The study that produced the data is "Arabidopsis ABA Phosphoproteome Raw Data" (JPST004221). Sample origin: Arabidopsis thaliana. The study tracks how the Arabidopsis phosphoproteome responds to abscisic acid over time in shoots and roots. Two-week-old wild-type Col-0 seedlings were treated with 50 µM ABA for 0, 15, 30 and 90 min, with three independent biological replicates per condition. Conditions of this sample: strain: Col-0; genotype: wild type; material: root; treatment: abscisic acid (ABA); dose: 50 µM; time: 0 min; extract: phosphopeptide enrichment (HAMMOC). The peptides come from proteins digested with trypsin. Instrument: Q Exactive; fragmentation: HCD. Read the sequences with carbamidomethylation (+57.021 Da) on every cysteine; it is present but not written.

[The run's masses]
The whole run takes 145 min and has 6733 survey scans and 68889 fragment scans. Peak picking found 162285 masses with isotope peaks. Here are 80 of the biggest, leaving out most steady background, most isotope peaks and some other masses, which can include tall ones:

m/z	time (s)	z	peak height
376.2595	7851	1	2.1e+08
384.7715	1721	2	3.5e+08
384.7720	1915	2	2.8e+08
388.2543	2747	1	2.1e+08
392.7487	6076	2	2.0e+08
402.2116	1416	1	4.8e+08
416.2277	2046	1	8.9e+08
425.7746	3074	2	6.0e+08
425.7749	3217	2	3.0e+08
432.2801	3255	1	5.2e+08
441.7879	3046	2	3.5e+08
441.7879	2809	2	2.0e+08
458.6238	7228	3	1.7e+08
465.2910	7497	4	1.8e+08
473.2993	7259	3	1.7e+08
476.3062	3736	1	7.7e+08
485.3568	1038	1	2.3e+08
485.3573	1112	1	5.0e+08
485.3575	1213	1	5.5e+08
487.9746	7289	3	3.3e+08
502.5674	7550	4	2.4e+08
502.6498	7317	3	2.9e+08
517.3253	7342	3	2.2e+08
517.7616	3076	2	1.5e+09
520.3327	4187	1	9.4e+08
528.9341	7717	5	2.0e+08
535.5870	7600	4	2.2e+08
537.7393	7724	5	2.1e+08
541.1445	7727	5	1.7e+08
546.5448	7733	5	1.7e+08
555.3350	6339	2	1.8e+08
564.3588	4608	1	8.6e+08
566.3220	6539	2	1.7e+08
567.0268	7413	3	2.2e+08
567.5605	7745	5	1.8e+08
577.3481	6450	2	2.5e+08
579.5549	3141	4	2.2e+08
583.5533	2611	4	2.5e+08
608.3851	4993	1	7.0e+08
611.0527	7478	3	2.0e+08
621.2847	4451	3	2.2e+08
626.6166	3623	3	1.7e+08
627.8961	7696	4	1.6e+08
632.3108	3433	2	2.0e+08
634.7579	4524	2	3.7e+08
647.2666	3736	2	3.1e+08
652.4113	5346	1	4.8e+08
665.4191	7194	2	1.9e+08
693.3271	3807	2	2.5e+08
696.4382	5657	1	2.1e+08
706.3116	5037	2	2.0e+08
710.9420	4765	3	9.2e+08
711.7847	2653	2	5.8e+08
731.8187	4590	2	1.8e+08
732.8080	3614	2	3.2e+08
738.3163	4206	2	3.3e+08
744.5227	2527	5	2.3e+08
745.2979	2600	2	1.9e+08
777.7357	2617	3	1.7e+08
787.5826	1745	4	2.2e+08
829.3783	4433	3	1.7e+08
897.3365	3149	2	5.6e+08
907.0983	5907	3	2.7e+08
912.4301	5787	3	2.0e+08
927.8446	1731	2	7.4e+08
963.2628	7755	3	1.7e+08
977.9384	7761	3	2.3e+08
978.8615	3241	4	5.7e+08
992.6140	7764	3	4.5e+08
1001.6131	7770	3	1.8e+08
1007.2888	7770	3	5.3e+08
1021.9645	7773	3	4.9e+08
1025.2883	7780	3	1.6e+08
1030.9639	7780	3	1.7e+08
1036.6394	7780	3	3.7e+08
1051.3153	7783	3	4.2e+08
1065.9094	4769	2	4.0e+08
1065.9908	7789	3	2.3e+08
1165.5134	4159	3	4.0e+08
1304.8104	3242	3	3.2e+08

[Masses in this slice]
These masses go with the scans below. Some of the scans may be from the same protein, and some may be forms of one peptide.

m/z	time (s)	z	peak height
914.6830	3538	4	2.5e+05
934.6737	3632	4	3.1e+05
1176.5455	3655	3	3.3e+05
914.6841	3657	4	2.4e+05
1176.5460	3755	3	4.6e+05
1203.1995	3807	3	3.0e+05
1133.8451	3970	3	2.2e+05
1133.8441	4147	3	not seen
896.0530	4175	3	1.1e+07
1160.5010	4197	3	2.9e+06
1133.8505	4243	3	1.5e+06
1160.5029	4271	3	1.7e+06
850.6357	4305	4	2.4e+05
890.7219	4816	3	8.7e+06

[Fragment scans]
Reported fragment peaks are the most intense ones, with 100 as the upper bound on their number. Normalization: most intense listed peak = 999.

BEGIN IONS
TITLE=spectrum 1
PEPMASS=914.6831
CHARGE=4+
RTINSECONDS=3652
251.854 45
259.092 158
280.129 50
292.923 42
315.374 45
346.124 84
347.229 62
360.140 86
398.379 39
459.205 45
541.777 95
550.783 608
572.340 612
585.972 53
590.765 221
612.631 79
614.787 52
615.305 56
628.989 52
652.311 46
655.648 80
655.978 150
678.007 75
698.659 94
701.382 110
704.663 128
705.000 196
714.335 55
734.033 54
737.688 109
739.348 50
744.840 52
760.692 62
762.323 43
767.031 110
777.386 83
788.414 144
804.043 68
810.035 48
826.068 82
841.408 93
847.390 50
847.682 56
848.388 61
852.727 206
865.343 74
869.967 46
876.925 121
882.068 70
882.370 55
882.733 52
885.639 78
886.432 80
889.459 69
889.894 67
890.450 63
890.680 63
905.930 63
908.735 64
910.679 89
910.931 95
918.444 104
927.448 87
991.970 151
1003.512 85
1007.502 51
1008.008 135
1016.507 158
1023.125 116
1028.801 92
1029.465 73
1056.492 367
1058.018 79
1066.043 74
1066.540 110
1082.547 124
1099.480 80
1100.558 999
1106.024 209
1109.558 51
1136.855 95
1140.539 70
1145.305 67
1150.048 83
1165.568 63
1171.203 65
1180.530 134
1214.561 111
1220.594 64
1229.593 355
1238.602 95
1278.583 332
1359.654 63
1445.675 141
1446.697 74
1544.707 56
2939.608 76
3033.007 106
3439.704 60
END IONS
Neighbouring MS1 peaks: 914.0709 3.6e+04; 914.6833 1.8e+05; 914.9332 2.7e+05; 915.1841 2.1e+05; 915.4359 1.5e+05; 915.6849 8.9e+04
Match: KKES[+79.9663]STEEVKPSASIATEEVSEEPNTSEPQVTK
Probability correct: 30%
Also possible: KKESS[+79.9663]TEEVKPSASIATEEVSEEPNTSEPQVTK, 25%; KKESSTEEVKPS[+79.9663]ASIATEEVSEEPNTSEPQVTK, 20%; KKESSTEEVKPSAS[+79.9663]IATEEVSEEPNTSEPQVTK, 10%; something else, 15%
The peaks do not settle the modification site.
Fragment matches (first sequence):
  259.09 int EE
  346.12 int SEE
  347.23 y(3)
  360.14 int TEE
  459.21 int TEEV
  541.78 y(10)-H2O²⁺
  550.78 y(10)²⁺
  572.34 y(5)
  615.31 y(11)²⁺
  701.38 y(6)
  704.66 b(19)³⁺
  705.00 b(19)³⁺ 13C
  714.34 y(13)-H2O²⁺
  737.69 b(20)³⁺
  788.41 y(7)
  841.41 b(15)²⁺
  852.73 b(23)³⁺
  876.93 b(16)²⁺
  889.46 y(8)
  918.44 b(17)-H2O²⁺
  927.45 b(17)²⁺
  991.97 b(18)²⁺
  1003.51 y(9)
  1007.50 b(19)-H3PO4²⁺
  1028.80 b(28)³⁺
  1056.49 b(19)²⁺
  1082.55 y(10)-H2O
  1100.56 y(10)
  1106.02 b(20)²⁺
  1136.86 b(31)³⁺
  1140.54 b(21)-H2O²⁺
  1229.59 y(11)
  1278.58 b(23)²⁺
  1445.68 y(13)

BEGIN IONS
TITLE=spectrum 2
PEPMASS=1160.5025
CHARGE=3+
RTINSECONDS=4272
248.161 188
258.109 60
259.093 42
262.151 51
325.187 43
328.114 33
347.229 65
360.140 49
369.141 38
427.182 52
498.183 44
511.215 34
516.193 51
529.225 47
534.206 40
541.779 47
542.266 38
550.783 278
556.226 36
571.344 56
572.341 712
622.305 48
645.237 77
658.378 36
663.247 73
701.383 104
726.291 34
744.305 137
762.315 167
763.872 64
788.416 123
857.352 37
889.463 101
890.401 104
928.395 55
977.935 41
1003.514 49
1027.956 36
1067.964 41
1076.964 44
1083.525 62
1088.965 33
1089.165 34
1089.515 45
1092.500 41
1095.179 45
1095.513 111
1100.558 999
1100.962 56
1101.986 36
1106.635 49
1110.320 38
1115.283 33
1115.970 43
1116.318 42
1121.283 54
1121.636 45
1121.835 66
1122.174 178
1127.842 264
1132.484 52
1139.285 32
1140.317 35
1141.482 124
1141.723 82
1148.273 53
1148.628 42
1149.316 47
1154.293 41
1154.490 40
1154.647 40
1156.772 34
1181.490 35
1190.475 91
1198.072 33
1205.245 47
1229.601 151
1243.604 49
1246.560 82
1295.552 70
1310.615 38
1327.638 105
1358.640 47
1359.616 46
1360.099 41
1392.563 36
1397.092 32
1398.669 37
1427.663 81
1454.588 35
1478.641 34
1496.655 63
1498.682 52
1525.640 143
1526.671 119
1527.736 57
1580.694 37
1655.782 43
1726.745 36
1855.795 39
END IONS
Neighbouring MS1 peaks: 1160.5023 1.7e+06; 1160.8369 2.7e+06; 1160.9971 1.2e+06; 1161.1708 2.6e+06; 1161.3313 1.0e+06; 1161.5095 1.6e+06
Match: ESSTEEVKPS[+79.9663]ASIATEEVS[+79.9663]EEPNTSEPQVTK
Probability correct: 55%
Also possible: ESSTEEVKPSAS[+79.9663]IATEEVS[+79.9663]EEPNTSEPQVTK, 40%
The peaks do not settle the modification site.
Fragment matches (first sequence):
  248.16 y(2)
  259.09 int EE
  325.19 int PQV
  347.23 y(3)
  360.14 int TEE
  516.19 b(5)-H2O
  529.23 int PNTSE
  534.21 b(5)
  541.78 y(10)-H2O²⁺
  542.27 y(10)-NH3²⁺
  550.78 y(10)²⁺
  572.34 y(5)
  645.24 b(6)-H2O
  663.25 b(6)
  701.38 y(6)
  744.31 b(7)-H2O
  762.32 b(7)
  763.87 y(14)-H3PO4²⁺
  788.42 y(7)
  889.46 y(8)
  928.40 b(17)²⁺
  977.94 b(18)²⁺
  1003.51 y(9)
  1076.96 b(20)-H3PO4²⁺
  1083.53 y(10)-NH3
  1100.56 y(10)
  1127.84 prec-H3PO4³⁺
  1141.48 b(21)-H3PO4²⁺
  1154.49 prec-H2O³⁺
  1190.48 b(21)²⁺
  1229.60 y(11)
  1246.56 y(23)-H3PO4²⁺
  1295.55 y(23)²⁺
  1310.62 y(24)-H3PO4²⁺
  1327.64 b(13)-H3PO4
  1358.64 y(12)
  1398.67 b(14)-H3PO4
  1427.66 y(13)-H3PO4
  1454.59 b(26)²⁺
  1478.64 b(14)-H2O
  1496.66 b(14)
  1525.64 y(13)
  1655.78 y(15)-H3PO4
  1726.75 b(16)
  1855.80 b(17)

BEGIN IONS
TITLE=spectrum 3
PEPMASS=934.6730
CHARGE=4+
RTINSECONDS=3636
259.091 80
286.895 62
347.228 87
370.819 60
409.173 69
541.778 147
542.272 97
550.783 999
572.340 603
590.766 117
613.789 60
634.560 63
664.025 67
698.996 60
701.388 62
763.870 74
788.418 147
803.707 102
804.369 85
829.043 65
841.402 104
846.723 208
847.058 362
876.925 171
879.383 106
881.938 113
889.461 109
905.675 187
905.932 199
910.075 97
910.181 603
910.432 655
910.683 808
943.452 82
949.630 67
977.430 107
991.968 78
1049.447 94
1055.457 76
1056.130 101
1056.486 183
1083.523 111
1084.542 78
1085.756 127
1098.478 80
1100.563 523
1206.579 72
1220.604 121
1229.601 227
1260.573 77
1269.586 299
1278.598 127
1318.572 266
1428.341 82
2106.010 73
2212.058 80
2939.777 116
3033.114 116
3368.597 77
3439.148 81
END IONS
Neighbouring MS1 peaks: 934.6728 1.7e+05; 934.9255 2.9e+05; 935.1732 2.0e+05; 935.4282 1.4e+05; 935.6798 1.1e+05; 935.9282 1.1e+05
Match: KKES[+79.9663]STEEVKPSASIATEEVS[+79.9663]EEPNTSEPQVTK
Probability correct: 35%
Also possible: KKESS[+79.9663]TEEVKPSASIATEEVS[+79.9663]EEPNTSEPQVTK, 35%; KKESST[+79.9663]EEVKPSASIATEEVS[+79.9663]EEPNTSEPQVTK, 15%; something else, 15%
The peaks do not settle the modification site.
Fragment matches (first sequence):
  259.09 int EE
  347.23 y(3)
  541.78 y(10)-H2O²⁺
  542.27 y(10)-NH3²⁺
  550.78 y(10)²⁺
  572.34 y(5)
  613.79 b(10)²⁺
  701.39 y(6)
  763.87 y(14)-H3PO4²⁺
  788.42 y(7)
  841.40 b(15)²⁺
  876.93 b(16)²⁺
  879.38 b(23)³⁺
  889.46 y(8)
  910.18 prec-H3PO4⁴⁺
  910.43 prec-H3PO4⁴⁺ 13C
  910.68 prec-H3PO4⁴⁺ 13C2
  943.45 y(17)-H3PO4²⁺
  991.97 b(18)²⁺
  1055.46 b(28)³⁺
  1056.49 b(19)²⁺
  1083.52 y(10)-NH3
  1098.48 b(9)
  1100.56 y(10)
  1206.58 y(23)-H3PO4²⁺
  1229.60 y(11)
  1269.59 b(23)-H3PO4²⁺
  1318.57 b(23)²⁺

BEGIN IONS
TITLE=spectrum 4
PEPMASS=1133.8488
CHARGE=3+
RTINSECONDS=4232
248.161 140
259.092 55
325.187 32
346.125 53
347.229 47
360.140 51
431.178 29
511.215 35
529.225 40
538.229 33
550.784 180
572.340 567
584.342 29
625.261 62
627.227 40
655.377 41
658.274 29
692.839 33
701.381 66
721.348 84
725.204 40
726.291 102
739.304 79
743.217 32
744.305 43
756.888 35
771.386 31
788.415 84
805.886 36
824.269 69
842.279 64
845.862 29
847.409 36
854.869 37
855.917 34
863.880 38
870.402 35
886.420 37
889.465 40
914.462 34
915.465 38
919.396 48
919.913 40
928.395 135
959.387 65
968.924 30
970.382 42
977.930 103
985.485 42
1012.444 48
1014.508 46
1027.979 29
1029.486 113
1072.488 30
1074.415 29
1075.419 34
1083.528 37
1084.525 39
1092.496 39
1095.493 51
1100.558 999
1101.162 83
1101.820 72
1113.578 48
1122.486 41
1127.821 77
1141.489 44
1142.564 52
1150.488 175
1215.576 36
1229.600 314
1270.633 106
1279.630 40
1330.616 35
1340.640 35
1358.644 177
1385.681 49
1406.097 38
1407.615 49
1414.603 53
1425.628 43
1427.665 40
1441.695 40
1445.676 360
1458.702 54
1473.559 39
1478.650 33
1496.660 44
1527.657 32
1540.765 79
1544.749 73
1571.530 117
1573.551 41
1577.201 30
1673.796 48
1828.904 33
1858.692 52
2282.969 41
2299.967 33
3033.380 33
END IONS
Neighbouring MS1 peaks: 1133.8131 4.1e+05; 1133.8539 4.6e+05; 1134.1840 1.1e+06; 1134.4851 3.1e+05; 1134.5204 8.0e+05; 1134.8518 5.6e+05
Match: ESS[+79.9663]TEEVKPSASIATEEVSEEPNTSEPQVTK
Probability correct: 40%
Also possible: ES[+79.9663]STEEVKPSASIATEEVSEEPNTSEPQVTK, 30%; ESST[+79.9663]EEVKPSASIATEEVSEEPNTSEPQVTK, 25%
The peaks do not settle the modification site.
Fragment matches (first sequence):
  248.16 y(2)
  259.09 int EE
  325.19 int PQV
  346.13 int SEE
  347.23 y(3)
  360.14 int TEE
  431.18 int ATEE
  529.23 int PNTSE
  550.78 y(10)²⁺
  572.34 y(5)
  701.38 y(6)
  725.20 b(6)-H2O
  743.22 b(6)
  744.31 b(7)-H3PO4
  771.39 y(7)-NH3
  788.42 y(7)
  824.27 b(7)-H2O
  842.28 b(7)
  854.87 b(16)-H2O²⁺
  863.88 b(16)²⁺
  889.47 y(8)
  919.40 b(17)-H2O²⁺
  928.40 b(17)²⁺
  968.92 b(18)-H2O²⁺
  970.38 b(8)
  977.93 b(18)²⁺
  985.49 y(9)-H2O
  1012.44 b(19)-H2O²⁺
  1083.53 y(10)-NH3
  1084.53 y(10)-NH3 13C
  1100.56 y(10)
  1141.49 b(21)-H2O²⁺
  1150.49 b(21)²⁺
  1215.58 y(23)²⁺
  1229.60 y(11)
  1270.63 y(24)-H2O²⁺
  1279.63 y(24)²⁺
  1340.64 y(12)-H2O
  1358.64 y(12)
  1406.10 b(26)-NH3²⁺
  1407.62 b(13)-H2O
  1414.60 b(26)²⁺
  1425.63 b(13)
  1427.67 y(13)-H2O
  1445.68 y(13)
  1478.65 b(14)-H2O
  1496.66 b(14)
  1544.75 y(14)
  1673.80 y(15)
  2282.97 b(21)-NH3
  2299.97 b(21)

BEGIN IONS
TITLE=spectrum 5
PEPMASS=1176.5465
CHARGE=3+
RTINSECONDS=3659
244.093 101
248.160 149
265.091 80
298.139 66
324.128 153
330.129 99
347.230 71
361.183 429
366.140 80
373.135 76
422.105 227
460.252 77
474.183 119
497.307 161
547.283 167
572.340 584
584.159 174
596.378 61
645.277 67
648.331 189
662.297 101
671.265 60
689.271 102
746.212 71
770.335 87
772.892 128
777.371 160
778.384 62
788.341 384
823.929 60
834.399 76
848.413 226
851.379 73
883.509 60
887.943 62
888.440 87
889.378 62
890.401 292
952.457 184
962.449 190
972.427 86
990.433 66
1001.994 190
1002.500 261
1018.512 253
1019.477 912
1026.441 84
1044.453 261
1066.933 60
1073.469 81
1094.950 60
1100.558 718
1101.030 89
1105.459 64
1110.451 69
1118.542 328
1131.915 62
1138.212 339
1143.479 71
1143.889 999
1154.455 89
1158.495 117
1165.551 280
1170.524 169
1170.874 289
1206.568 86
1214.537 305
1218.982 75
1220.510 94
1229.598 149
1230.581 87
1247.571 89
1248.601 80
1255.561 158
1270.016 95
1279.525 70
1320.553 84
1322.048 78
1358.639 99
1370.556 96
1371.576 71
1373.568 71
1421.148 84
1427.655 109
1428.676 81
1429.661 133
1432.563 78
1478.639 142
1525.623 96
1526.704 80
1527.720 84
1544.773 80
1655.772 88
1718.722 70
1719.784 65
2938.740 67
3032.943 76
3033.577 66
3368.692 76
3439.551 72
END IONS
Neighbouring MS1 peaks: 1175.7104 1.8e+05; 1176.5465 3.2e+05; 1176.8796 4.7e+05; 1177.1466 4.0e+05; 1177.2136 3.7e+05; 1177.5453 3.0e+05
Match: KESSTEEVKPSASIATEEVS[+79.9663]EEPNTSEPQVTK
Probability correct: 90%
Fragment matches:
  248.16 y(2)
  347.23 y(3)
  572.34 y(5)
  645.28 b(6)-NH3
  662.30 b(6)
  772.89 b(15)²⁺
  887.94 b(17)²⁺
  888.44 b(17)²⁺ 13C
  890.40 b(8)
  952.46 b(18)²⁺
  1001.99 b(19)²⁺
  1002.50 b(19)²⁺ 13C
  1018.51 b(9)
  1100.56 y(10)
  1101.03 b(21)-H3PO4²⁺
  1143.89 prec-H3PO4³⁺
  1165.55 b(22)-H3PO4²⁺
  1170.52 prec-H2O³⁺
  1170.87 prec-NH3³⁺
  1206.57 y(23)-H3PO4²⁺
  1214.54 b(22)²⁺
  1229.60 y(11)
  1255.56 y(23)²⁺
  1358.64 y(12)
  1427.66 y(13)-H3PO4
  1429.66 b(27)-H3PO4²⁺
  1478.64 b(27)²⁺
  1525.62 y(13)
  1544.77 b(15)
  1655.77 y(15)-H3PO4

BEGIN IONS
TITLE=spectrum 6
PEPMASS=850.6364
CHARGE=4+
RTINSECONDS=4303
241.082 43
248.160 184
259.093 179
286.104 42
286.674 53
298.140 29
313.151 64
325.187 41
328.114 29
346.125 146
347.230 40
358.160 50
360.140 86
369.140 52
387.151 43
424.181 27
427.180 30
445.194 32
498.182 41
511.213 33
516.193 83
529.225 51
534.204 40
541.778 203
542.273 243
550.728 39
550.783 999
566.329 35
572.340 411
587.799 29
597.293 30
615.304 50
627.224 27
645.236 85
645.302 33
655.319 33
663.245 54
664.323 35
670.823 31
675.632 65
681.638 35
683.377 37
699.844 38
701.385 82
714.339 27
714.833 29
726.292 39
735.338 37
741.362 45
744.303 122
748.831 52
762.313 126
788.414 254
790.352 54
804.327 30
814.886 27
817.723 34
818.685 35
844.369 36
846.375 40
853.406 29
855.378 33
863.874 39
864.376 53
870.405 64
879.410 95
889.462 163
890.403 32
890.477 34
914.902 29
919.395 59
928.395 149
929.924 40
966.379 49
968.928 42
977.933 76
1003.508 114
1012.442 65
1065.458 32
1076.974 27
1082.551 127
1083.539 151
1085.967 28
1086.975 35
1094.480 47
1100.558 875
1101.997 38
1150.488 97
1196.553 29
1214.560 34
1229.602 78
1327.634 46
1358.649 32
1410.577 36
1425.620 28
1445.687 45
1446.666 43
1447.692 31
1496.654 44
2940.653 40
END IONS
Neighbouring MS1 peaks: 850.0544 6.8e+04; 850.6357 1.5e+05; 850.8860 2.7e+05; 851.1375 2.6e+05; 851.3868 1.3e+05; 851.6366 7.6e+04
Relative to scan 5, the neutral mass is about 128.10 Da lighter. Recurring here: scan 5's y(2), y(3), y(5), y(10), y(11) and y(12). Shifted by that mass, divided by the ion's charge: scan 5's b(6) to 534.20 (b(5) here), b(8) to 762.31 (b(7) here), b(9) to 890.40 (b(8) here), b(22)²⁺ to 1150.49 (b(21)²⁺ here).
Match: ESSTEEVKPS[+79.9663]ASIATEEVSEEPNTSEPQVTK
Probability correct: 70%
Also possible: ESSTEEVKPSAS[+79.9663]IATEEVSEEPNTSEPQVTK, 25%
The peaks do not settle the modification site.
Fragment matches (first sequence):
  241.08 int EE-H2O
  248.16 y(2)
  259.09 int EE
  286.10 b(3)-H2O
  286.67 y(5)²⁺
  313.15 int PNT
  325.19 int PQV
  328.11 int SEE-H2O
  346.13 int SEE
  347.23 y(3)
  358.16 int EEV
  360.14 int TEE
  387.15 b(4)-H2O
  445.19 int EEVS
  516.19 b(5)-H2O
  529.23 int PNTSE
  534.20 b(5)
  541.78 y(10)-H2O²⁺
  542.27 y(10)-NH3²⁺
  550.78 y(10)²⁺
  572.34 y(5)
  615.30 y(11)²⁺
  645.24 b(6)-H2O
  663.25 b(6)
  664.32 b(13)-H3PO4²⁺
  670.82 y(12)-H2O²⁺
  683.38 y(6)-H2O
  699.84 b(14)-H3PO4²⁺
  701.39 y(6)
  714.34 y(13)-H2O²⁺
  714.83 y(13)-NH3²⁺
  744.30 b(7)-H2O
  748.83 b(14)²⁺
  762.31 b(7)
  788.41 y(7)
  790.35 b(15)-H2O²⁺
  814.89 b(16)-H3PO4²⁺
  846.38 prec-NH3⁴⁺
  863.87 b(16)²⁺
  864.38 b(16)²⁺ 13C
  879.41 b(17)-H3PO4²⁺
  889.46 y(8)
  890.40 b(8)
  919.40 b(17)-H2O²⁺
  928.40 b(17)²⁺
  968.93 b(18)-H2O²⁺
  977.93 b(18)²⁺
  1003.51 y(9)
  1012.44 b(19)-H2O²⁺
  1082.55 y(10)-H2O
  1083.54 y(10)-NH3
  1085.97 b(20)²⁺
  1100.56 y(10)
  1150.49 b(21)²⁺
  1214.56 b(12)-H3PO4
  1229.60 y(11)
  1327.63 b(13)-H3PO4
  1358.65 y(12)
  1425.62 b(13)
  1445.69 y(13)
  1496.65 b(14)

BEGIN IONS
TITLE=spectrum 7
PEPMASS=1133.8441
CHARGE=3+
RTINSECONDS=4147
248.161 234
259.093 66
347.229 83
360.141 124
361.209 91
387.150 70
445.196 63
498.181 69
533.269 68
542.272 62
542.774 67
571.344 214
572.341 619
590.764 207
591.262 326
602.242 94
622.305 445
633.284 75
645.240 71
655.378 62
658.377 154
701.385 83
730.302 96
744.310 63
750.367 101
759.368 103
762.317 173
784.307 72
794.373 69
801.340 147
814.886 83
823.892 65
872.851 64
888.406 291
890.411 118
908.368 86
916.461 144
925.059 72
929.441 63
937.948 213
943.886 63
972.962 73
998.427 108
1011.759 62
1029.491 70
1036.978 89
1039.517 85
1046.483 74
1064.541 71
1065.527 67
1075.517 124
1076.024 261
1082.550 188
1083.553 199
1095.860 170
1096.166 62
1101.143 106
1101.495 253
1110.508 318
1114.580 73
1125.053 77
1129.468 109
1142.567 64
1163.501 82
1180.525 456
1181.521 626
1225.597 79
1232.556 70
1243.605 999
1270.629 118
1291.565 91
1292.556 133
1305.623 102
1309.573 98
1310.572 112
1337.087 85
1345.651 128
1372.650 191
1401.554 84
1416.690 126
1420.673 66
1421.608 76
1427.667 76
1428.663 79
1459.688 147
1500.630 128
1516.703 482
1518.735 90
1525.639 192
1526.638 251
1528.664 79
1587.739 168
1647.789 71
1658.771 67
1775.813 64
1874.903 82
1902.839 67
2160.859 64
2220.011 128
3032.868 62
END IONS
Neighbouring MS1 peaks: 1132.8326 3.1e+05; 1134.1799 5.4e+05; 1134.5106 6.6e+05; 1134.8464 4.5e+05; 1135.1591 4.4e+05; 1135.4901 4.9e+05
Against scan 5, this peptide measures about 128.11 Da lighter. Shared peaks include that scan's y(2), y(3), y(5) and y(13). Moved by the same mass, divided by the ion's charge: that scan's b(9) to 890.41 (b(8) here), b(15) to 1416.69 (b(14) here), b(17)²⁺ to 823.89 (b(16)²⁺ here), b(18)²⁺ to 888.41 (b(17)²⁺ here), b(19)²⁺ to 937.95 (b(18)²⁺ here).
Match: ESSTEEVKPSASIATEEVSEEPNTS[+79.9663]EPQVTK
Probability correct: 60%
Also possible: ESSTEEVKPSASIATEEVSEEPNT[+79.9663]SEPQVTK, 40%
The peaks do not settle the modification site.
Fragment matches (first sequence):
  248.16 y(2)
  347.23 y(3)
  360.14 int TEE
  387.15 b(4)-H2O
  445.20 int EEVS
  572.34 y(5)
  590.76 y(10)²⁺
  645.24 b(6)-H2O
  701.39 y(6)
  744.31 b(7)-H2O
  750.37 b(15)-H2O²⁺
  759.37 b(15)²⁺
  762.32 b(7)
  814.89 b(16)-H2O²⁺
  823.89 b(16)²⁺
  888.41 b(17)²⁺
  890.41 b(8)
  929.44 b(18)-NH3²⁺
  937.95 b(18)²⁺
  972.96 b(19)-NH3²⁺
  1036.98 b(20)-H2O²⁺
  1082.55 y(10)-H3PO4
  1083.55 y(10)-H3PO4 13C
  1101.50 b(21)-H2O²⁺
  1110.51 b(21)²⁺
  1180.53 y(10)
  1181.52 y(10) 13C
  1232.56 b(12)
  1270.63 y(24)-H3PO4²⁺
  1291.57 y(11)-H2O
  1292.56 y(11)-NH3
  1309.57 y(11)
  1310.57 y(11) 13C
  1345.65 b(13)
  1416.69 b(14)
  1427.67 y(13)-H3PO4
  1428.66 y(13)-H3PO4 13C
  1525.64 y(13)
  1526.64 y(13) 13C
  1775.81 b(17)
  1874.90 b(18)
  2220.01 b(21)
Further peaks fit a co-eluting peptide: ESQEQQANNNADAVDEAAGSEPTEEESPIDVK, 3+, precursor 1134.50. Ions: y(3) 361.21, y(5) 571.34, b(5) 602.24, y(6) 658.38, b(6) 730.30, b(7) 801.34, y(8) 916.46, y(11) 1243.61, y(12) 1372.65, y(13) 1459.69, y(14) 1516.70, y(15) 1587.74, y(16) 1658.77, y(18) 1902.84

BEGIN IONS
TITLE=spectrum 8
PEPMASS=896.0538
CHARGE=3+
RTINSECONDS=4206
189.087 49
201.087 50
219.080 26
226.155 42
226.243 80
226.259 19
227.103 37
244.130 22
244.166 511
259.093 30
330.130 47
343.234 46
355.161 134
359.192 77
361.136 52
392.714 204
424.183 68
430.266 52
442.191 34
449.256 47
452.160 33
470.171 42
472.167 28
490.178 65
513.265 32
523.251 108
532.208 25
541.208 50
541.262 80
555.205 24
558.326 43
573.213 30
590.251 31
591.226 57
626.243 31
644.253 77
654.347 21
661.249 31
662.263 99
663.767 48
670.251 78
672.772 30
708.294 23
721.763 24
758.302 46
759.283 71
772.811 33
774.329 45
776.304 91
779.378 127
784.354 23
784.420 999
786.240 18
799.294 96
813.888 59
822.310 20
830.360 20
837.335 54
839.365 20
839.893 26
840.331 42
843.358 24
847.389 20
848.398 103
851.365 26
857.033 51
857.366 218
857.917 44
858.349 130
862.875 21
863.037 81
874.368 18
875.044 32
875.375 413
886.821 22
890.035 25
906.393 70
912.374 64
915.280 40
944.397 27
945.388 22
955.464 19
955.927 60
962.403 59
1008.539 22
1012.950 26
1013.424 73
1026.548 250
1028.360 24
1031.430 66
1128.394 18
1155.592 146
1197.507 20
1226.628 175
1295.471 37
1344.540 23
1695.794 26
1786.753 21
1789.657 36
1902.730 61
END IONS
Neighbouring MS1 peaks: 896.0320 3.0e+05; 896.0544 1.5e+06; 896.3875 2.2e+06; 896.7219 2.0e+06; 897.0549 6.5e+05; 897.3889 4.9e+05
Match: TSGDETANVSS[+79.9663]PSM[+15.9949]AEELPEQSVPK
Probability correct: 99%
Fragment matches:
  189.09 b(2)
  201.09 int AE
  219.08 int M[+15.9949]A
  226.16 y(2)-H2O
  227.10 int PE
  244.17 y(2)
  259.09 int EE
  330.13 int AEE
  343.23 y(3)
  355.16 int PEQ
  361.14 b(4)
  392.71 y(7)²⁺
  430.27 y(4)
  442.19 int PEQS
  449.26 y(8)²⁺
  472.17 b(5)-H2O
  490.18 b(5)
  532.21 int PSM[+15.9949]AE
  541.26 int PEQSV
  558.33 y(5)
  573.21 b(6)-H2O
  591.23 b(6)
  644.25 b(7)-H2O
  661.25 int PSM[+15.9949]AEE
  662.26 b(7)
  758.30 b(8)-H2O
  759.28 b(8)-NH3
  776.30 b(8)
  779.38 y(14)²⁺
  784.42 y(7)
  813.89 y(15)-H3PO4²⁺
  857.37 b(9)-H2O
  858.35 b(9)-NH3
  862.88 y(15)²⁺
  875.38 b(9)
  906.39 y(16)²⁺
  944.40 b(10)-H2O
  945.39 b(10)-NH3
  955.93 y(17)²⁺
  962.40 b(10)
  1008.54 y(9)-H2O
  1012.95 y(18)²⁺
  1026.55 y(9)
  1031.43 b(11)-H3PO4
  1155.59 y(10)
  1226.63 y(11)
  1295.47 b(13)-H2O
  1789.66 b(17)
  1902.73 b(18)

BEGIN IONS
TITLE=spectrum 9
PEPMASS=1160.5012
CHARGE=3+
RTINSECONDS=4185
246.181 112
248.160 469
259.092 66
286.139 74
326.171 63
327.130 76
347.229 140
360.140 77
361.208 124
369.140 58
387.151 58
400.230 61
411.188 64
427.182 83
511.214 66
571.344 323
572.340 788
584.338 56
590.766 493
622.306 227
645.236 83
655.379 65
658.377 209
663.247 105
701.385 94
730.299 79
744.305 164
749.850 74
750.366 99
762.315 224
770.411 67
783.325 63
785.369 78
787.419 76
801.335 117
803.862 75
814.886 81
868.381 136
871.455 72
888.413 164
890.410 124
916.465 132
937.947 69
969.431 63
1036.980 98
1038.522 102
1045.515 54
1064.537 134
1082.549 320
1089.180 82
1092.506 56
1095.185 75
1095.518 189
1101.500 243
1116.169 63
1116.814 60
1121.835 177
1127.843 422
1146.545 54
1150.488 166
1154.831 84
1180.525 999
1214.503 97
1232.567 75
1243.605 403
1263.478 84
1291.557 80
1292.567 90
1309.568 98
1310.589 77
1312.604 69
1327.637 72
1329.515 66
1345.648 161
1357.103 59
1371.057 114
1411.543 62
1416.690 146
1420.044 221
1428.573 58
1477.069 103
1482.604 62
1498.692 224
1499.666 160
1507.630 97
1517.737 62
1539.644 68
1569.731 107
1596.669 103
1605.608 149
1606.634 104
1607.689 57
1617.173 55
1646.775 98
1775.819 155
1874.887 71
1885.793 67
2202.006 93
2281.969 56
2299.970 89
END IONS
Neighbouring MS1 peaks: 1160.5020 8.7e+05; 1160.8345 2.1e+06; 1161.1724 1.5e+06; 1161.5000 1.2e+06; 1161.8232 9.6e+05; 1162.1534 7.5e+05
Compared with scan 5, the neutral mass is about 48.14 Da lighter. Recurring here: scan 5's y(2), y(3) and y(5).
Match: ESSTEEVKPSASIATEEVS[+79.9663]EEPNTS[+79.9663]EPQVTK
Probability correct: 98%
Fragment matches:
  248.16 y(2)
  259.09 int EE
  347.23 y(3)
  360.14 int TEE
  387.15 b(4)-H2O
  572.34 y(5)
  590.77 y(10)²⁺
  645.24 b(6)-H2O
  663.25 b(6)
  701.39 y(6)
  744.31 b(7)-H2O
  750.37 b(15)-H2O²⁺
  762.32 b(7)
  770.41 y(7)-H3PO4
  814.89 b(16)-H2O²⁺
  868.38 y(7)
  871.46 y(8)-H3PO4
  888.41 b(17)²⁺
  890.41 b(8)
  937.95 b(18)²⁺
  969.43 y(8)
  1036.98 b(20)-H3PO4²⁺
  1082.55 y(10)-H3PO4
  1101.50 b(21)-H3PO4²⁺
  1127.84 prec-H3PO4³⁺
  1150.49 b(21)²⁺
  1154.83 prec-NH3³⁺
  1180.53 y(10)
  1232.57 b(12)
  1291.56 y(11)-H2O
  1292.57 y(11)-H2O 13C
  1309.57 y(11)
  1327.64 b(13)-H2O
  1345.65 b(13)
  1416.69 b(14)
  1507.63 y(13)-H3PO4
  1517.74 b(15)
  1605.61 y(13)
  1646.78 b(16)
  1775.82 b(17)
  1874.89 b(18)
  2202.01 b(21)-H3PO4
  2281.97 b(21)-H2O
  2299.97 b(21)

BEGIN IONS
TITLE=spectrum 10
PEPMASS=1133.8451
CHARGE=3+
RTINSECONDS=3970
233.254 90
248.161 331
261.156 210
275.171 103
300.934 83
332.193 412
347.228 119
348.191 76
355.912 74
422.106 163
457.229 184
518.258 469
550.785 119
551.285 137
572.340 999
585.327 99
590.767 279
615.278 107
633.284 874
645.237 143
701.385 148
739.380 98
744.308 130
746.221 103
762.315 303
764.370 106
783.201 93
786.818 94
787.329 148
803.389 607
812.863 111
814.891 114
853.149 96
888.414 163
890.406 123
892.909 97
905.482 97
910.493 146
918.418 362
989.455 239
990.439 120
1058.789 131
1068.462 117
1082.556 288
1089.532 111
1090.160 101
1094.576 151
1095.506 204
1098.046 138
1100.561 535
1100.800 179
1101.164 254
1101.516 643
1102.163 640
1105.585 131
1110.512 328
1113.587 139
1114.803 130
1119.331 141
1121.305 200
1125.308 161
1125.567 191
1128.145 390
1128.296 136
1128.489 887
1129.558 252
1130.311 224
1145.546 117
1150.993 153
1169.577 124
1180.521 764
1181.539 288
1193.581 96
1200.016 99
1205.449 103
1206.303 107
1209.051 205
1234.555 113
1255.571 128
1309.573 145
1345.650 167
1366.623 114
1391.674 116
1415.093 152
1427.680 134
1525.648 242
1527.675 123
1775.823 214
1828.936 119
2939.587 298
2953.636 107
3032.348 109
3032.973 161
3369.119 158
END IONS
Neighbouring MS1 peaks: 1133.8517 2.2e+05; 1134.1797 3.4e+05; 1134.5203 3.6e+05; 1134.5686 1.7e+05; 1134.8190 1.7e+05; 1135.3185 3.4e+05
Against scan 9, the neutral mass is about 79.97 Da lighter. Recurring here: scan 9's b(17)²⁺, y(2), y(3), y(5), y(6), y(10), y(10)²⁺ and y(11). Moved by the same mass, divided by the ion's charge: that scan's b(21)²⁺ to 1110.51, y(13) to 1525.65.
Match: ESSTEEVKPSASIATEEVSEEPNTS[+79.9663]EPQVTK
Probability correct: 55%
Also possible: ESSTEEVKPSASIATEEVSEEPNT[+79.9663]SEPQVTK, 30%
The peaks do not settle the modification site.
Fragment matches (first sequence):
  248.16 y(2)
  347.23 y(3)
  572.34 y(5)
  590.77 y(10)²⁺
  645.24 b(6)-H2O
  701.39 y(6)
  744.31 b(7)-H2O
  762.32 b(7)
  812.86 y(14)²⁺
  814.89 b(16)-H2O²⁺
  888.41 b(17)²⁺
  890.41 b(8)
  892.91 y(16)-H3PO4²⁺
  1082.56 y(10)-H3PO4
  1101.52 b(21)-H2O²⁺
  1110.51 b(21)²⁺
  1145.55 b(11)
  1180.52 y(10)
  1255.57 y(23)²⁺
  1309.57 y(11)
  1345.65 b(13)
  1427.68 y(13)-H3PO4
  1525.65 y(13)
  1775.82 b(17)

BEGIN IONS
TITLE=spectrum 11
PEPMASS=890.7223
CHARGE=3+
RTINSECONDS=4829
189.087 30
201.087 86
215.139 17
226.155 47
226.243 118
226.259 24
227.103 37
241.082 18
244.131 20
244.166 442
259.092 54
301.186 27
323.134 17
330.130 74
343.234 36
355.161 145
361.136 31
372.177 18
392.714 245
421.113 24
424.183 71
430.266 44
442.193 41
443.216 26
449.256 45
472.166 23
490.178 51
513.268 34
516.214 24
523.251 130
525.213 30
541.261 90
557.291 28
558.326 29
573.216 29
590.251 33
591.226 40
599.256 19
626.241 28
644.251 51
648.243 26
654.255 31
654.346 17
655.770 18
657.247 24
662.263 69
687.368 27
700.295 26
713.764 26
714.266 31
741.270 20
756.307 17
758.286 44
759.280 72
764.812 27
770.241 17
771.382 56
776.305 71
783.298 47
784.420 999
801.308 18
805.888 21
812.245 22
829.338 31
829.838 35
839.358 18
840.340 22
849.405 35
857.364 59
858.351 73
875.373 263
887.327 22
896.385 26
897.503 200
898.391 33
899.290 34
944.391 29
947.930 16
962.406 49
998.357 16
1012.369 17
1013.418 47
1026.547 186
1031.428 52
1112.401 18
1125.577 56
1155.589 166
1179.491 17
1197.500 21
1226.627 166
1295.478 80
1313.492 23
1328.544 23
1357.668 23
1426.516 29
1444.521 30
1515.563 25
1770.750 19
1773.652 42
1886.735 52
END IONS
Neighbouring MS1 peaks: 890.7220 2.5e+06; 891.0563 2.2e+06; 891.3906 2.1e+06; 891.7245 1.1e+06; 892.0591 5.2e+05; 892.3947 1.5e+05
Relative to scan 8, this peptide measures about 15.99 Da lighter. The peaks in common include scan 8's y(4), y(5), y(7), y(7)²⁺, y(8)²⁺, y(9), y(10) and y(11). Shifted by that mass, divided by the ion's charge: that scan's b(17) to 1773.65, b(18) to 1886.74, y(14)²⁺ to 771.38, y(16)²⁺ to 898.39, y(17)²⁺ to 947.93.
Match: TSGDETANVSS[+79.9663]PSMAEELPEQSVPK
Probability correct: 99%
Fragment matches:
  189.09 b(2)
  201.09 int AE
  226.16 y(2)-H2O
  227.10 int PE
  241.08 int EE-H2O
  244.17 y(2)
  259.09 int EE
  330.13 int AEE
  343.23 y(3)
  355.16 int PEQ
  361.14 b(4)
  372.18 int EEL
  392.71 y(7)²⁺
  430.27 y(4)
  442.19 int PEQS
  443.22 int AEEL
  449.26 y(8)²⁺
  472.17 b(5)-H2O
  490.18 b(5)
  516.21 int PSMAE
  541.26 int PEQSV
  558.33 y(5)
  573.22 b(6)-H2O
  591.23 b(6)
  644.25 b(7)-H2O
  662.26 b(7)
  687.37 y(6)
  759.28 b(8)-NH3
  771.38 y(14)²⁺
  776.31 b(8)
  784.42 y(7)
  805.89 y(15)-H3PO4²⁺
  849.41 y(16)-H3PO4²⁺
  857.36 b(9)-H2O
  858.35 b(9)-NH3
  875.37 b(9)
  897.50 y(8)
  898.39 y(16)²⁺
  944.39 b(10)-H2O
  947.93 y(17)²⁺
  962.41 b(10)
  1026.55 y(9)
  1031.43 b(11)-H3PO4
  1155.59 y(10)
  1226.63 y(11)
  1295.48 b(13)-H2O
  1313.49 b(13)
  1357.67 y(12)
  1426.52 b(14)-H2O
  1444.52 b(14)
  1515.56 b(15)
  1773.65 b(17)
  1886.74 b(18)

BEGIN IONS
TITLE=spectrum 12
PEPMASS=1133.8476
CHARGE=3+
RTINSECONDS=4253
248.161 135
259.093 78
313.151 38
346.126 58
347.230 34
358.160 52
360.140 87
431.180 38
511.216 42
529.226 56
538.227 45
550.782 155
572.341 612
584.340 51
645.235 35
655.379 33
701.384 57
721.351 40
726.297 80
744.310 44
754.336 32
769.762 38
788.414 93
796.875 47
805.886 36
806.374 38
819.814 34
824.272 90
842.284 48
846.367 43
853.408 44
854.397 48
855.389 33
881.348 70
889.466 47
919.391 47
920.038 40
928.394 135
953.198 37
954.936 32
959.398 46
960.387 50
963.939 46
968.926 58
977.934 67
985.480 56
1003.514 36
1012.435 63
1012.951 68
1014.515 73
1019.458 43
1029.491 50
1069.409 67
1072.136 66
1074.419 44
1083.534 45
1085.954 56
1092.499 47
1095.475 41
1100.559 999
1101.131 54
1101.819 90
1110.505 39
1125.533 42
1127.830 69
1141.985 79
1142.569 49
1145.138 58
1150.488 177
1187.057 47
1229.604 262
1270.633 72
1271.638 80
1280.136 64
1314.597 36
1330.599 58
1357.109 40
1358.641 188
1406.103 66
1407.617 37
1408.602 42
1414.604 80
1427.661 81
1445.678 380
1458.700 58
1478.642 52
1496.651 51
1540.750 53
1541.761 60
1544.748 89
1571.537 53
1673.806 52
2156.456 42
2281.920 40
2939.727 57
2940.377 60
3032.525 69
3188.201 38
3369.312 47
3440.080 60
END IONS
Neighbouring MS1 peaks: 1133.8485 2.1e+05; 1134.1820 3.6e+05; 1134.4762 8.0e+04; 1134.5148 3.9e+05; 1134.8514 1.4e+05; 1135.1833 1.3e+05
Match: ESS[+79.9663]TEEVKPSASIATEEVSEEPNTSEPQVTK
Probability correct: 40%
Also possible: ESST[+79.9663]EEVKPSASIATEEVSEEPNTSEPQVTK, 30%; ES[+79.9663]STEEVKPSASIATEEVSEEPNTSEPQVTK, 25%
The peaks do not settle the modification site.
Fragment matches (first sequence):
  248.16 y(2)
  259.09 int EE
  313.15 int PNT
  346.13 int SEE
  347.23 y(3)
  358.16 int EEV
  360.14 int TEE
  431.18 int ATEE
  529.23 int PNTSE
  550.78 y(10)²⁺
  572.34 y(5)
  645.24 b(6)-H3PO4
  701.38 y(6)
  744.31 b(7)-H3PO4
  788.41 y(7)
  824.27 b(7)-H2O
  842.28 b(7)
  889.47 y(8)
  919.39 b(17)-H2O²⁺
  928.39 b(17)²⁺
  968.93 b(18)-H2O²⁺
  977.93 b(18)²⁺
  1003.51 y(9)
  1012.44 b(19)-H2O²⁺
  1083.53 y(10)-NH3
  1100.56 y(10)
  1127.83 prec-H2O³⁺
  1141.99 b(21)-NH3²⁺
  1150.49 b(21)²⁺
  1229.60 y(11)
  1270.63 y(24)-H2O²⁺
  1358.64 y(12)
  1406.10 b(26)-NH3²⁺
  1407.62 b(13)-H2O
  1408.60 b(13)-NH3
  1414.60 b(26)²⁺
  1427.66 y(13)-H2O
  1445.68 y(13)
  1478.64 b(14)-H2O
  1496.65 b(14)
  1544.75 y(14)
  1673.81 y(15)

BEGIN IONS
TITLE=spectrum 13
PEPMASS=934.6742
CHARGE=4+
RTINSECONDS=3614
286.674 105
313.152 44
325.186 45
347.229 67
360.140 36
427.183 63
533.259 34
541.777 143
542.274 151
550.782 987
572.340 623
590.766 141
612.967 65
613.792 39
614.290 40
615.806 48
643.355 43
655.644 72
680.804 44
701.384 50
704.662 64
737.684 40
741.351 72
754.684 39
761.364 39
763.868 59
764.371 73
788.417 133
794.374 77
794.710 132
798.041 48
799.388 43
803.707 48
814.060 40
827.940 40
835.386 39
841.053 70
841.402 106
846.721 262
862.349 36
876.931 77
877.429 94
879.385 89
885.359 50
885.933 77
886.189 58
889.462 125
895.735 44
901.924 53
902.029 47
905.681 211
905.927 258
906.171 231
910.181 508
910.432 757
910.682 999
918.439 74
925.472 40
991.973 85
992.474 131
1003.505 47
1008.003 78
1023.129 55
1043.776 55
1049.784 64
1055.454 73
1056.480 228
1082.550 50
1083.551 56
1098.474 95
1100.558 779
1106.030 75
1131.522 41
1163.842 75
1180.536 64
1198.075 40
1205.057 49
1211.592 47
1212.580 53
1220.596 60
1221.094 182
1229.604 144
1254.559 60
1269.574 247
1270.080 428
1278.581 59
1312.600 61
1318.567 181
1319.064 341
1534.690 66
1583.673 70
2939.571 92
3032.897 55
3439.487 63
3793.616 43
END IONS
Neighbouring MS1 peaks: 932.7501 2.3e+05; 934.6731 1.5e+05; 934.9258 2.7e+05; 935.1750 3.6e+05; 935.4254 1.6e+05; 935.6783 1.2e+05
Match: KKES[+79.9663]STEEVKPSASIATEEVS[+79.9663]EEPNTSEPQVTK
Probability correct: 40%
Also possible: KKESS[+79.9663]TEEVKPSASIATEEVS[+79.9663]EEPNTSEPQVTK, 40%; KKESST[+79.9663]EEVKPSASIATEEVS[+79.9663]EEPNTSEPQVTK, 15%
The peaks do not settle the modification site.
Fragment matches (first sequence):
  286.67 y(5)²⁺
  313.15 int PNT
  325.19 int PQV
  347.23 y(3)
  360.14 int TEE
  541.78 y(10)-H2O²⁺
  542.27 y(10)-NH3²⁺
  550.78 y(10)²⁺
  572.34 y(5)
  613.79 b(10)²⁺
  614.29 b(10)²⁺ 13C
  701.38 y(6)
  704.66 b(19)³⁺
  737.68 b(20)³⁺
  741.35 b(13)²⁺
  763.87 y(14)-H3PO4²⁺
  764.37 y(14)-H3PO4²⁺ 13C
  788.42 y(7)
  827.94 b(16)-H3PO4²⁺
  841.40 b(15)²⁺
  876.93 b(16)²⁺
  877.43 b(16)²⁺ 13C
  879.39 b(23)³⁺
  889.46 y(8)
  910.18 prec-H3PO4⁴⁺
  910.43 prec-H3PO4⁴⁺ 13C
  910.68 prec-H3PO4⁴⁺ 13C2
  918.44 b(17)-H2O²⁺
  991.97 b(18)²⁺
  992.47 b(18)²⁺ 13C
  1003.51 y(9)
  1055.45 b(28)³⁺
  1082.55 y(10)-H2O
  1083.55 y(10)-H2O 13C
  1098.47 b(9)
  1100.56 y(10)
  1106.03 b(20)²⁺
  1205.06 b(22)-H3PO4²⁺
  1211.59 y(11)-H2O
  1212.58 y(11)-NH3
  1229.60 y(11)
  1269.57 b(23)-H3PO4²⁺
  1270.08 b(23)-H3PO4²⁺ 13C
  1318.57 b(23)²⁺
  1319.06 b(23)²⁺ 13C

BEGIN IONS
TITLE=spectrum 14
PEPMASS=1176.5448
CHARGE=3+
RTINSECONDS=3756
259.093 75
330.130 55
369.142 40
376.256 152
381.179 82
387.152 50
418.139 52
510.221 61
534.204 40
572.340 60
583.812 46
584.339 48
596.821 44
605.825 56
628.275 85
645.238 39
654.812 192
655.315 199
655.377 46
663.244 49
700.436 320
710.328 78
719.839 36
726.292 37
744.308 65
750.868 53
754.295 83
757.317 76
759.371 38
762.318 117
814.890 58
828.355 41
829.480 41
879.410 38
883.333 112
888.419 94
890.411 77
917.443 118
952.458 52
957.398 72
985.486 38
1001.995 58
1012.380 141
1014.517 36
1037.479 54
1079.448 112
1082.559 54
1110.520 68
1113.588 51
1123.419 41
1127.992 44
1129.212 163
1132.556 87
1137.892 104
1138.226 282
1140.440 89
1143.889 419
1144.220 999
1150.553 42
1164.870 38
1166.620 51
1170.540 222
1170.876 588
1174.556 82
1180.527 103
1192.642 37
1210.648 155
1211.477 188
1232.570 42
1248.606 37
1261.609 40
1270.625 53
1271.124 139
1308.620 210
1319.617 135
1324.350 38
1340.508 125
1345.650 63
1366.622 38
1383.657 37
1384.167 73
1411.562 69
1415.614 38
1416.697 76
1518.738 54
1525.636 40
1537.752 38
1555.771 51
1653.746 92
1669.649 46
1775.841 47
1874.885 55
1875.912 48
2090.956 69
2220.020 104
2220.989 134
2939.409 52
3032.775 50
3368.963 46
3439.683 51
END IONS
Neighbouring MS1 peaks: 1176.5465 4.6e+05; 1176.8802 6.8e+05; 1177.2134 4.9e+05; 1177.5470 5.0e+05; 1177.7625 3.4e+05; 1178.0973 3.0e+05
Compared with scan 9, this peptide measures about 48.13 Da heavier. Shared peaks include that scan's b(7), b(8), b(12), b(13), b(14), b(17), b(17)²⁺ and b(18). Moved by the same mass: that scan's y(13) to 1653.75 (y(14) here).
Match: ESSTEEVKPSASIATEEVSEEPNTS[+79.9663]EPQVTKK
Probability correct: 75%
Also possible: ESSTEEVKPSASIATEEVSEEPNT[+79.9663]SEPQVTKK, 25%
The peaks do not settle the modification site.
Fragment matches (first sequence):
  259.09 int EE
  376.26 y(3)
  387.15 b(4)-H2O
  534.20 b(5)
  605.83 y(11)-H3PO4²⁺
  645.24 b(6)-H2O
  654.81 y(11)²⁺
  655.32 y(11)²⁺ 13C
  663.24 b(6)
  700.44 y(6)
  710.33 y(12)-H2O²⁺
  744.31 b(7)-H2O
  750.87 b(15)-NH3²⁺
  759.37 b(15)²⁺
  762.32 b(7)
  814.89 b(16)-H2O²⁺
  829.48 y(7)
  879.41 b(17)-H2O²⁺
  888.42 b(17)²⁺
  890.41 b(8)
  1037.48 b(20)-NH3²⁺
  1110.52 b(21)²⁺
  1113.59 y(10)-H3PO4
  1143.89 prec-H3PO4³⁺
  1144.22 prec-H3PO4³⁺ 13C
  1170.54 prec-H2O³⁺
  1170.88 prec-NH3³⁺
  1210.65 y(11)-H3PO4
  1232.57 b(12)
  1270.63 y(24)-H3PO4²⁺
  1271.12 y(24)-H3PO4²⁺ 13C
  1308.62 y(11)
  1319.62 y(24)²⁺
  1345.65 b(13)
  1383.66 y(25)²⁺
  1384.17 y(25)²⁺ 13C
  1416.70 b(14)
  1555.77 y(14)-H3PO4
  1653.75 y(14)
  1775.84 b(17)
  1874.89 b(18)
  2090.96 b(20)
  2220.02 b(21)

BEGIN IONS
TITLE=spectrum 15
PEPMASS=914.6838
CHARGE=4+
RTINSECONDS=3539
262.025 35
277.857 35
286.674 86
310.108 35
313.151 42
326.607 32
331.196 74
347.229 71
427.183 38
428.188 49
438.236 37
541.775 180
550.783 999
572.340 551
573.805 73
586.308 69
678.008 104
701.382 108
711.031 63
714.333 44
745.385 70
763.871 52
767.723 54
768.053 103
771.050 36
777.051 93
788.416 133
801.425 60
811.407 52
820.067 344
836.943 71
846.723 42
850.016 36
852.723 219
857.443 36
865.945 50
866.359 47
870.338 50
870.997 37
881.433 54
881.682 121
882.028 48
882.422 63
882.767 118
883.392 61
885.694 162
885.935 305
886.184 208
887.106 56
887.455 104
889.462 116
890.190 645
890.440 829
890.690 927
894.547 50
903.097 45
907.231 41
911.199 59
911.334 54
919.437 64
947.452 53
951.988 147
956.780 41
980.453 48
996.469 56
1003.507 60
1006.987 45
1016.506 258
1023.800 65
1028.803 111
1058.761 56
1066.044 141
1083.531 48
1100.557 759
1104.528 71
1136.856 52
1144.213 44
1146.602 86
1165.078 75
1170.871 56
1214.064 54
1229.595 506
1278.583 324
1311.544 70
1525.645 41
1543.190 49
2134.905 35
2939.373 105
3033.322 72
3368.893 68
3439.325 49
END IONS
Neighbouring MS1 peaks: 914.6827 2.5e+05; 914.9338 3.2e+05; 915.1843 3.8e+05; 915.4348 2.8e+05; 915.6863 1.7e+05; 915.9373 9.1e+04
Relative to scan 5, this peptide measures about 128.09 Da heavier. Shared peaks include scan 5's y(3), y(5), y(10), y(11) and y(13). Moved by the same mass, divided by the ion's charge: scan 5's b(9) to 1146.60 (b(10) here), b(15)²⁺ to 836.94 (b(16)²⁺ here), b(17)²⁺ to 951.99 (b(18)²⁺ here), b(18)²⁺ to 1016.51 (b(19)²⁺ here), b(19)²⁺ to 1066.04 (b(20)²⁺ here).
Match: KKESSTEEVKPSASIATEEVS[+79.9663]EEPNTSEPQVTK
Probability correct: 99%
Fragment matches:
  286.67 y(5)²⁺
  313.15 int PNT
  347.23 y(3)
  541.78 y(10)-H2O²⁺
  550.78 y(10)²⁺
  572.34 y(5)
  573.81 b(10)²⁺
  678.01 b(19)³⁺
  701.38 y(6)
  711.03 b(20)³⁺
  714.33 y(13)-H3PO4²⁺
  763.87 y(14)-H3PO4²⁺
  788.42 y(7)
  801.43 b(15)²⁺
  836.94 b(16)²⁺
  852.72 b(23)³⁺
  889.46 y(8)
  890.19 prec-H3PO4⁴⁺
  890.44 prec-H3PO4⁴⁺ 13C
  890.69 prec-H3PO4⁴⁺ 13C2
  919.44 b(8)
  951.99 b(18)²⁺
  956.78 b(26)³⁺
  1003.51 y(9)
  1016.51 b(19)²⁺
  1028.80 b(28)³⁺
  1066.04 b(20)²⁺
  1083.53 y(10)-NH3
  1100.56 y(10)
  1136.86 b(31)³⁺
  1146.60 b(10)
  1165.08 b(22)-H3PO4²⁺
  1214.06 b(22)²⁺
  1229.60 y(11)
  1278.58 b(23)²⁺
  1525.65 y(13)

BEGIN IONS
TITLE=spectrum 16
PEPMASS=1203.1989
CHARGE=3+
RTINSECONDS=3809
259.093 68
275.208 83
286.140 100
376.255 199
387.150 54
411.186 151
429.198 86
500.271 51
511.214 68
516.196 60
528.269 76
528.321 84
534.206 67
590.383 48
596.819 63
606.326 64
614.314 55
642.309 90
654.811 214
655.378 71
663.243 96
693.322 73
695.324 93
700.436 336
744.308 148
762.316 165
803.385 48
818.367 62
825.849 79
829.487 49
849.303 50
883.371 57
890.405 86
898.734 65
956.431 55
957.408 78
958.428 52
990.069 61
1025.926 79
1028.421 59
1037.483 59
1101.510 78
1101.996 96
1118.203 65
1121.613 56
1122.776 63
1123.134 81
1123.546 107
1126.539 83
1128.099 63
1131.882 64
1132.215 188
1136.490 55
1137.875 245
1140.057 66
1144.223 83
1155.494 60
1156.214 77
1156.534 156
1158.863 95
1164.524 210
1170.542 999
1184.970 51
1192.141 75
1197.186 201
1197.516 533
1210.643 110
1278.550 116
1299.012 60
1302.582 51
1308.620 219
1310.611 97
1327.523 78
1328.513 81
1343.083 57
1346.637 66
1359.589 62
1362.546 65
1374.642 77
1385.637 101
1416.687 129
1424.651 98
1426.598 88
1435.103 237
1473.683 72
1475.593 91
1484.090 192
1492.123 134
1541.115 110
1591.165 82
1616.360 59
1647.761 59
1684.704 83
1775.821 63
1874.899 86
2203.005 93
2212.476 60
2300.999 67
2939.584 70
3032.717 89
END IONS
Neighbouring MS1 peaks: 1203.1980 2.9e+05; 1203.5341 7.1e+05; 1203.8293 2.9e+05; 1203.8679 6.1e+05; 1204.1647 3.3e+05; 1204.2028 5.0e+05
Against scan 9, the neutral mass is about 128.09 Da heavier. Shared peaks include that scan's b(6), b(7), b(8), b(14), b(17) and b(18). Shifted by that mass, divided by the ion's charge: that scan's y(2) to 376.26 (y(3) here), y(5) to 700.44 (y(6) here), y(6) to 829.49 (y(7) here), y(10) to 1308.62 (y(11) here), y(10)²⁺ to 654.81 (y(11)²⁺ here).
Match: ESSTEEVKPSASIATEEVS[+79.9663]EEPNTS[+79.9663]EPQVTKK
Probability correct: 65%
Also possible: ESSTEEVKPSASIATEEVS[+79.9663]EEPNT[+79.9663]SEPQVTKK, 20%
The peaks do not settle the modification site.
Fragment matches (first sequence):
  259.09 int EE
  275.21 y(2)
  376.26 y(3)
  387.15 b(4)-H2O
  500.27 y(9)-H3PO4²⁺
  516.20 b(5)-H2O
  534.21 b(5)
  654.81 y(11)²⁺
  663.24 b(6)
  700.44 y(6)
  744.31 b(7)-H2O
  762.32 b(7)
  818.37 y(14)-H3PO4²⁺
  829.49 y(7)
  890.41 b(8)
  1101.51 b(21)-H3PO4²⁺
  1170.54 prec-H3PO4³⁺
  1197.19 prec-H2O³⁺
  1197.52 prec-NH3³⁺
  1210.64 y(11)-H3PO4
  1308.62 y(11)
  1310.61 y(24)-H3PO4²⁺
  1359.59 y(24)²⁺
  1374.64 y(25)-H3PO4²⁺
  1416.69 b(14)
  1775.82 b(17)
  1874.90 b(18)

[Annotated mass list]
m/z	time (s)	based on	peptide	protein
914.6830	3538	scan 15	KKESSTEEVKPSASIATEEVS[+79.9663]EEPNTSEPQVTK	PDS5C
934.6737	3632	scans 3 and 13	KKES[+79.9663]STEEVKPSASIATEEVS[+79.9663]EEPNTSEPQVTK (site uncertain)	PDS5C
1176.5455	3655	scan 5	KESSTEEVKPSASIATEEVS[+79.9663]EEPNTSEPQVTK	PDS5C
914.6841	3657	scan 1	KKES[+79.9663]STEEVKPSASIATEEVSEEPNTSEPQVTK (site uncertain)	PDS5C
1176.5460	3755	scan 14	ESSTEEVKPSASIATEEVSEEPNTS[+79.9663]EPQVTKK (site uncertain)	PDS5C
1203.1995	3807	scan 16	ESSTEEVKPSASIATEEVS[+79.9663]EEPNTS[+79.9663]EPQVTKK (site uncertain)	PDS5C
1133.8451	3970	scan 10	ESSTEEVKPSASIATEEVSEEPNTS[+79.9663]EPQVTK (site uncertain)	PDS5C
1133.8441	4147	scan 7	ESSTEEVKPSASIATEEVSEEPNTS[+79.9663]EPQVTK (site uncertain)	PDS5C
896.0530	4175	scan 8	TSGDETANVSS[+79.9663]PSM[+15.9949]AEELPEQSVPK	PDS5C
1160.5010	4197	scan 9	ESSTEEVKPSASIATEEVS[+79.9663]EEPNTS[+79.9663]EPQVTK	PDS5C
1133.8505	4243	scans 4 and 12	ESS[+79.9663]TEEVKPSASIATEEVSEEPNTSEPQVTK (site uncertain)	PDS5C
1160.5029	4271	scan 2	ESSTEEVKPS[+79.9663]ASIATEEVS[+79.9663]EEPNTSEPQVTK (site uncertain)	PDS5C
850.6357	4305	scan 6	ESSTEEVKPS[+79.9663]ASIATEEVSEEPNTSEPQVTK (site uncertain)	PDS5C
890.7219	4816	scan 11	TSGDETANVSS[+79.9663]PSMAEELPEQSVPK	PDS5C

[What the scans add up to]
- Scans 1, 2, 3, 4, 5, 6, 7, 8, 9, 10, 11, 12, 13, 14, 15 and 16: 5 peptides of Sister chromatid cohesion protein PDS5 homolog C (PDS5C, Q8GUP3). These scans cover residues 426-450 and 457-490 of its 873 residues.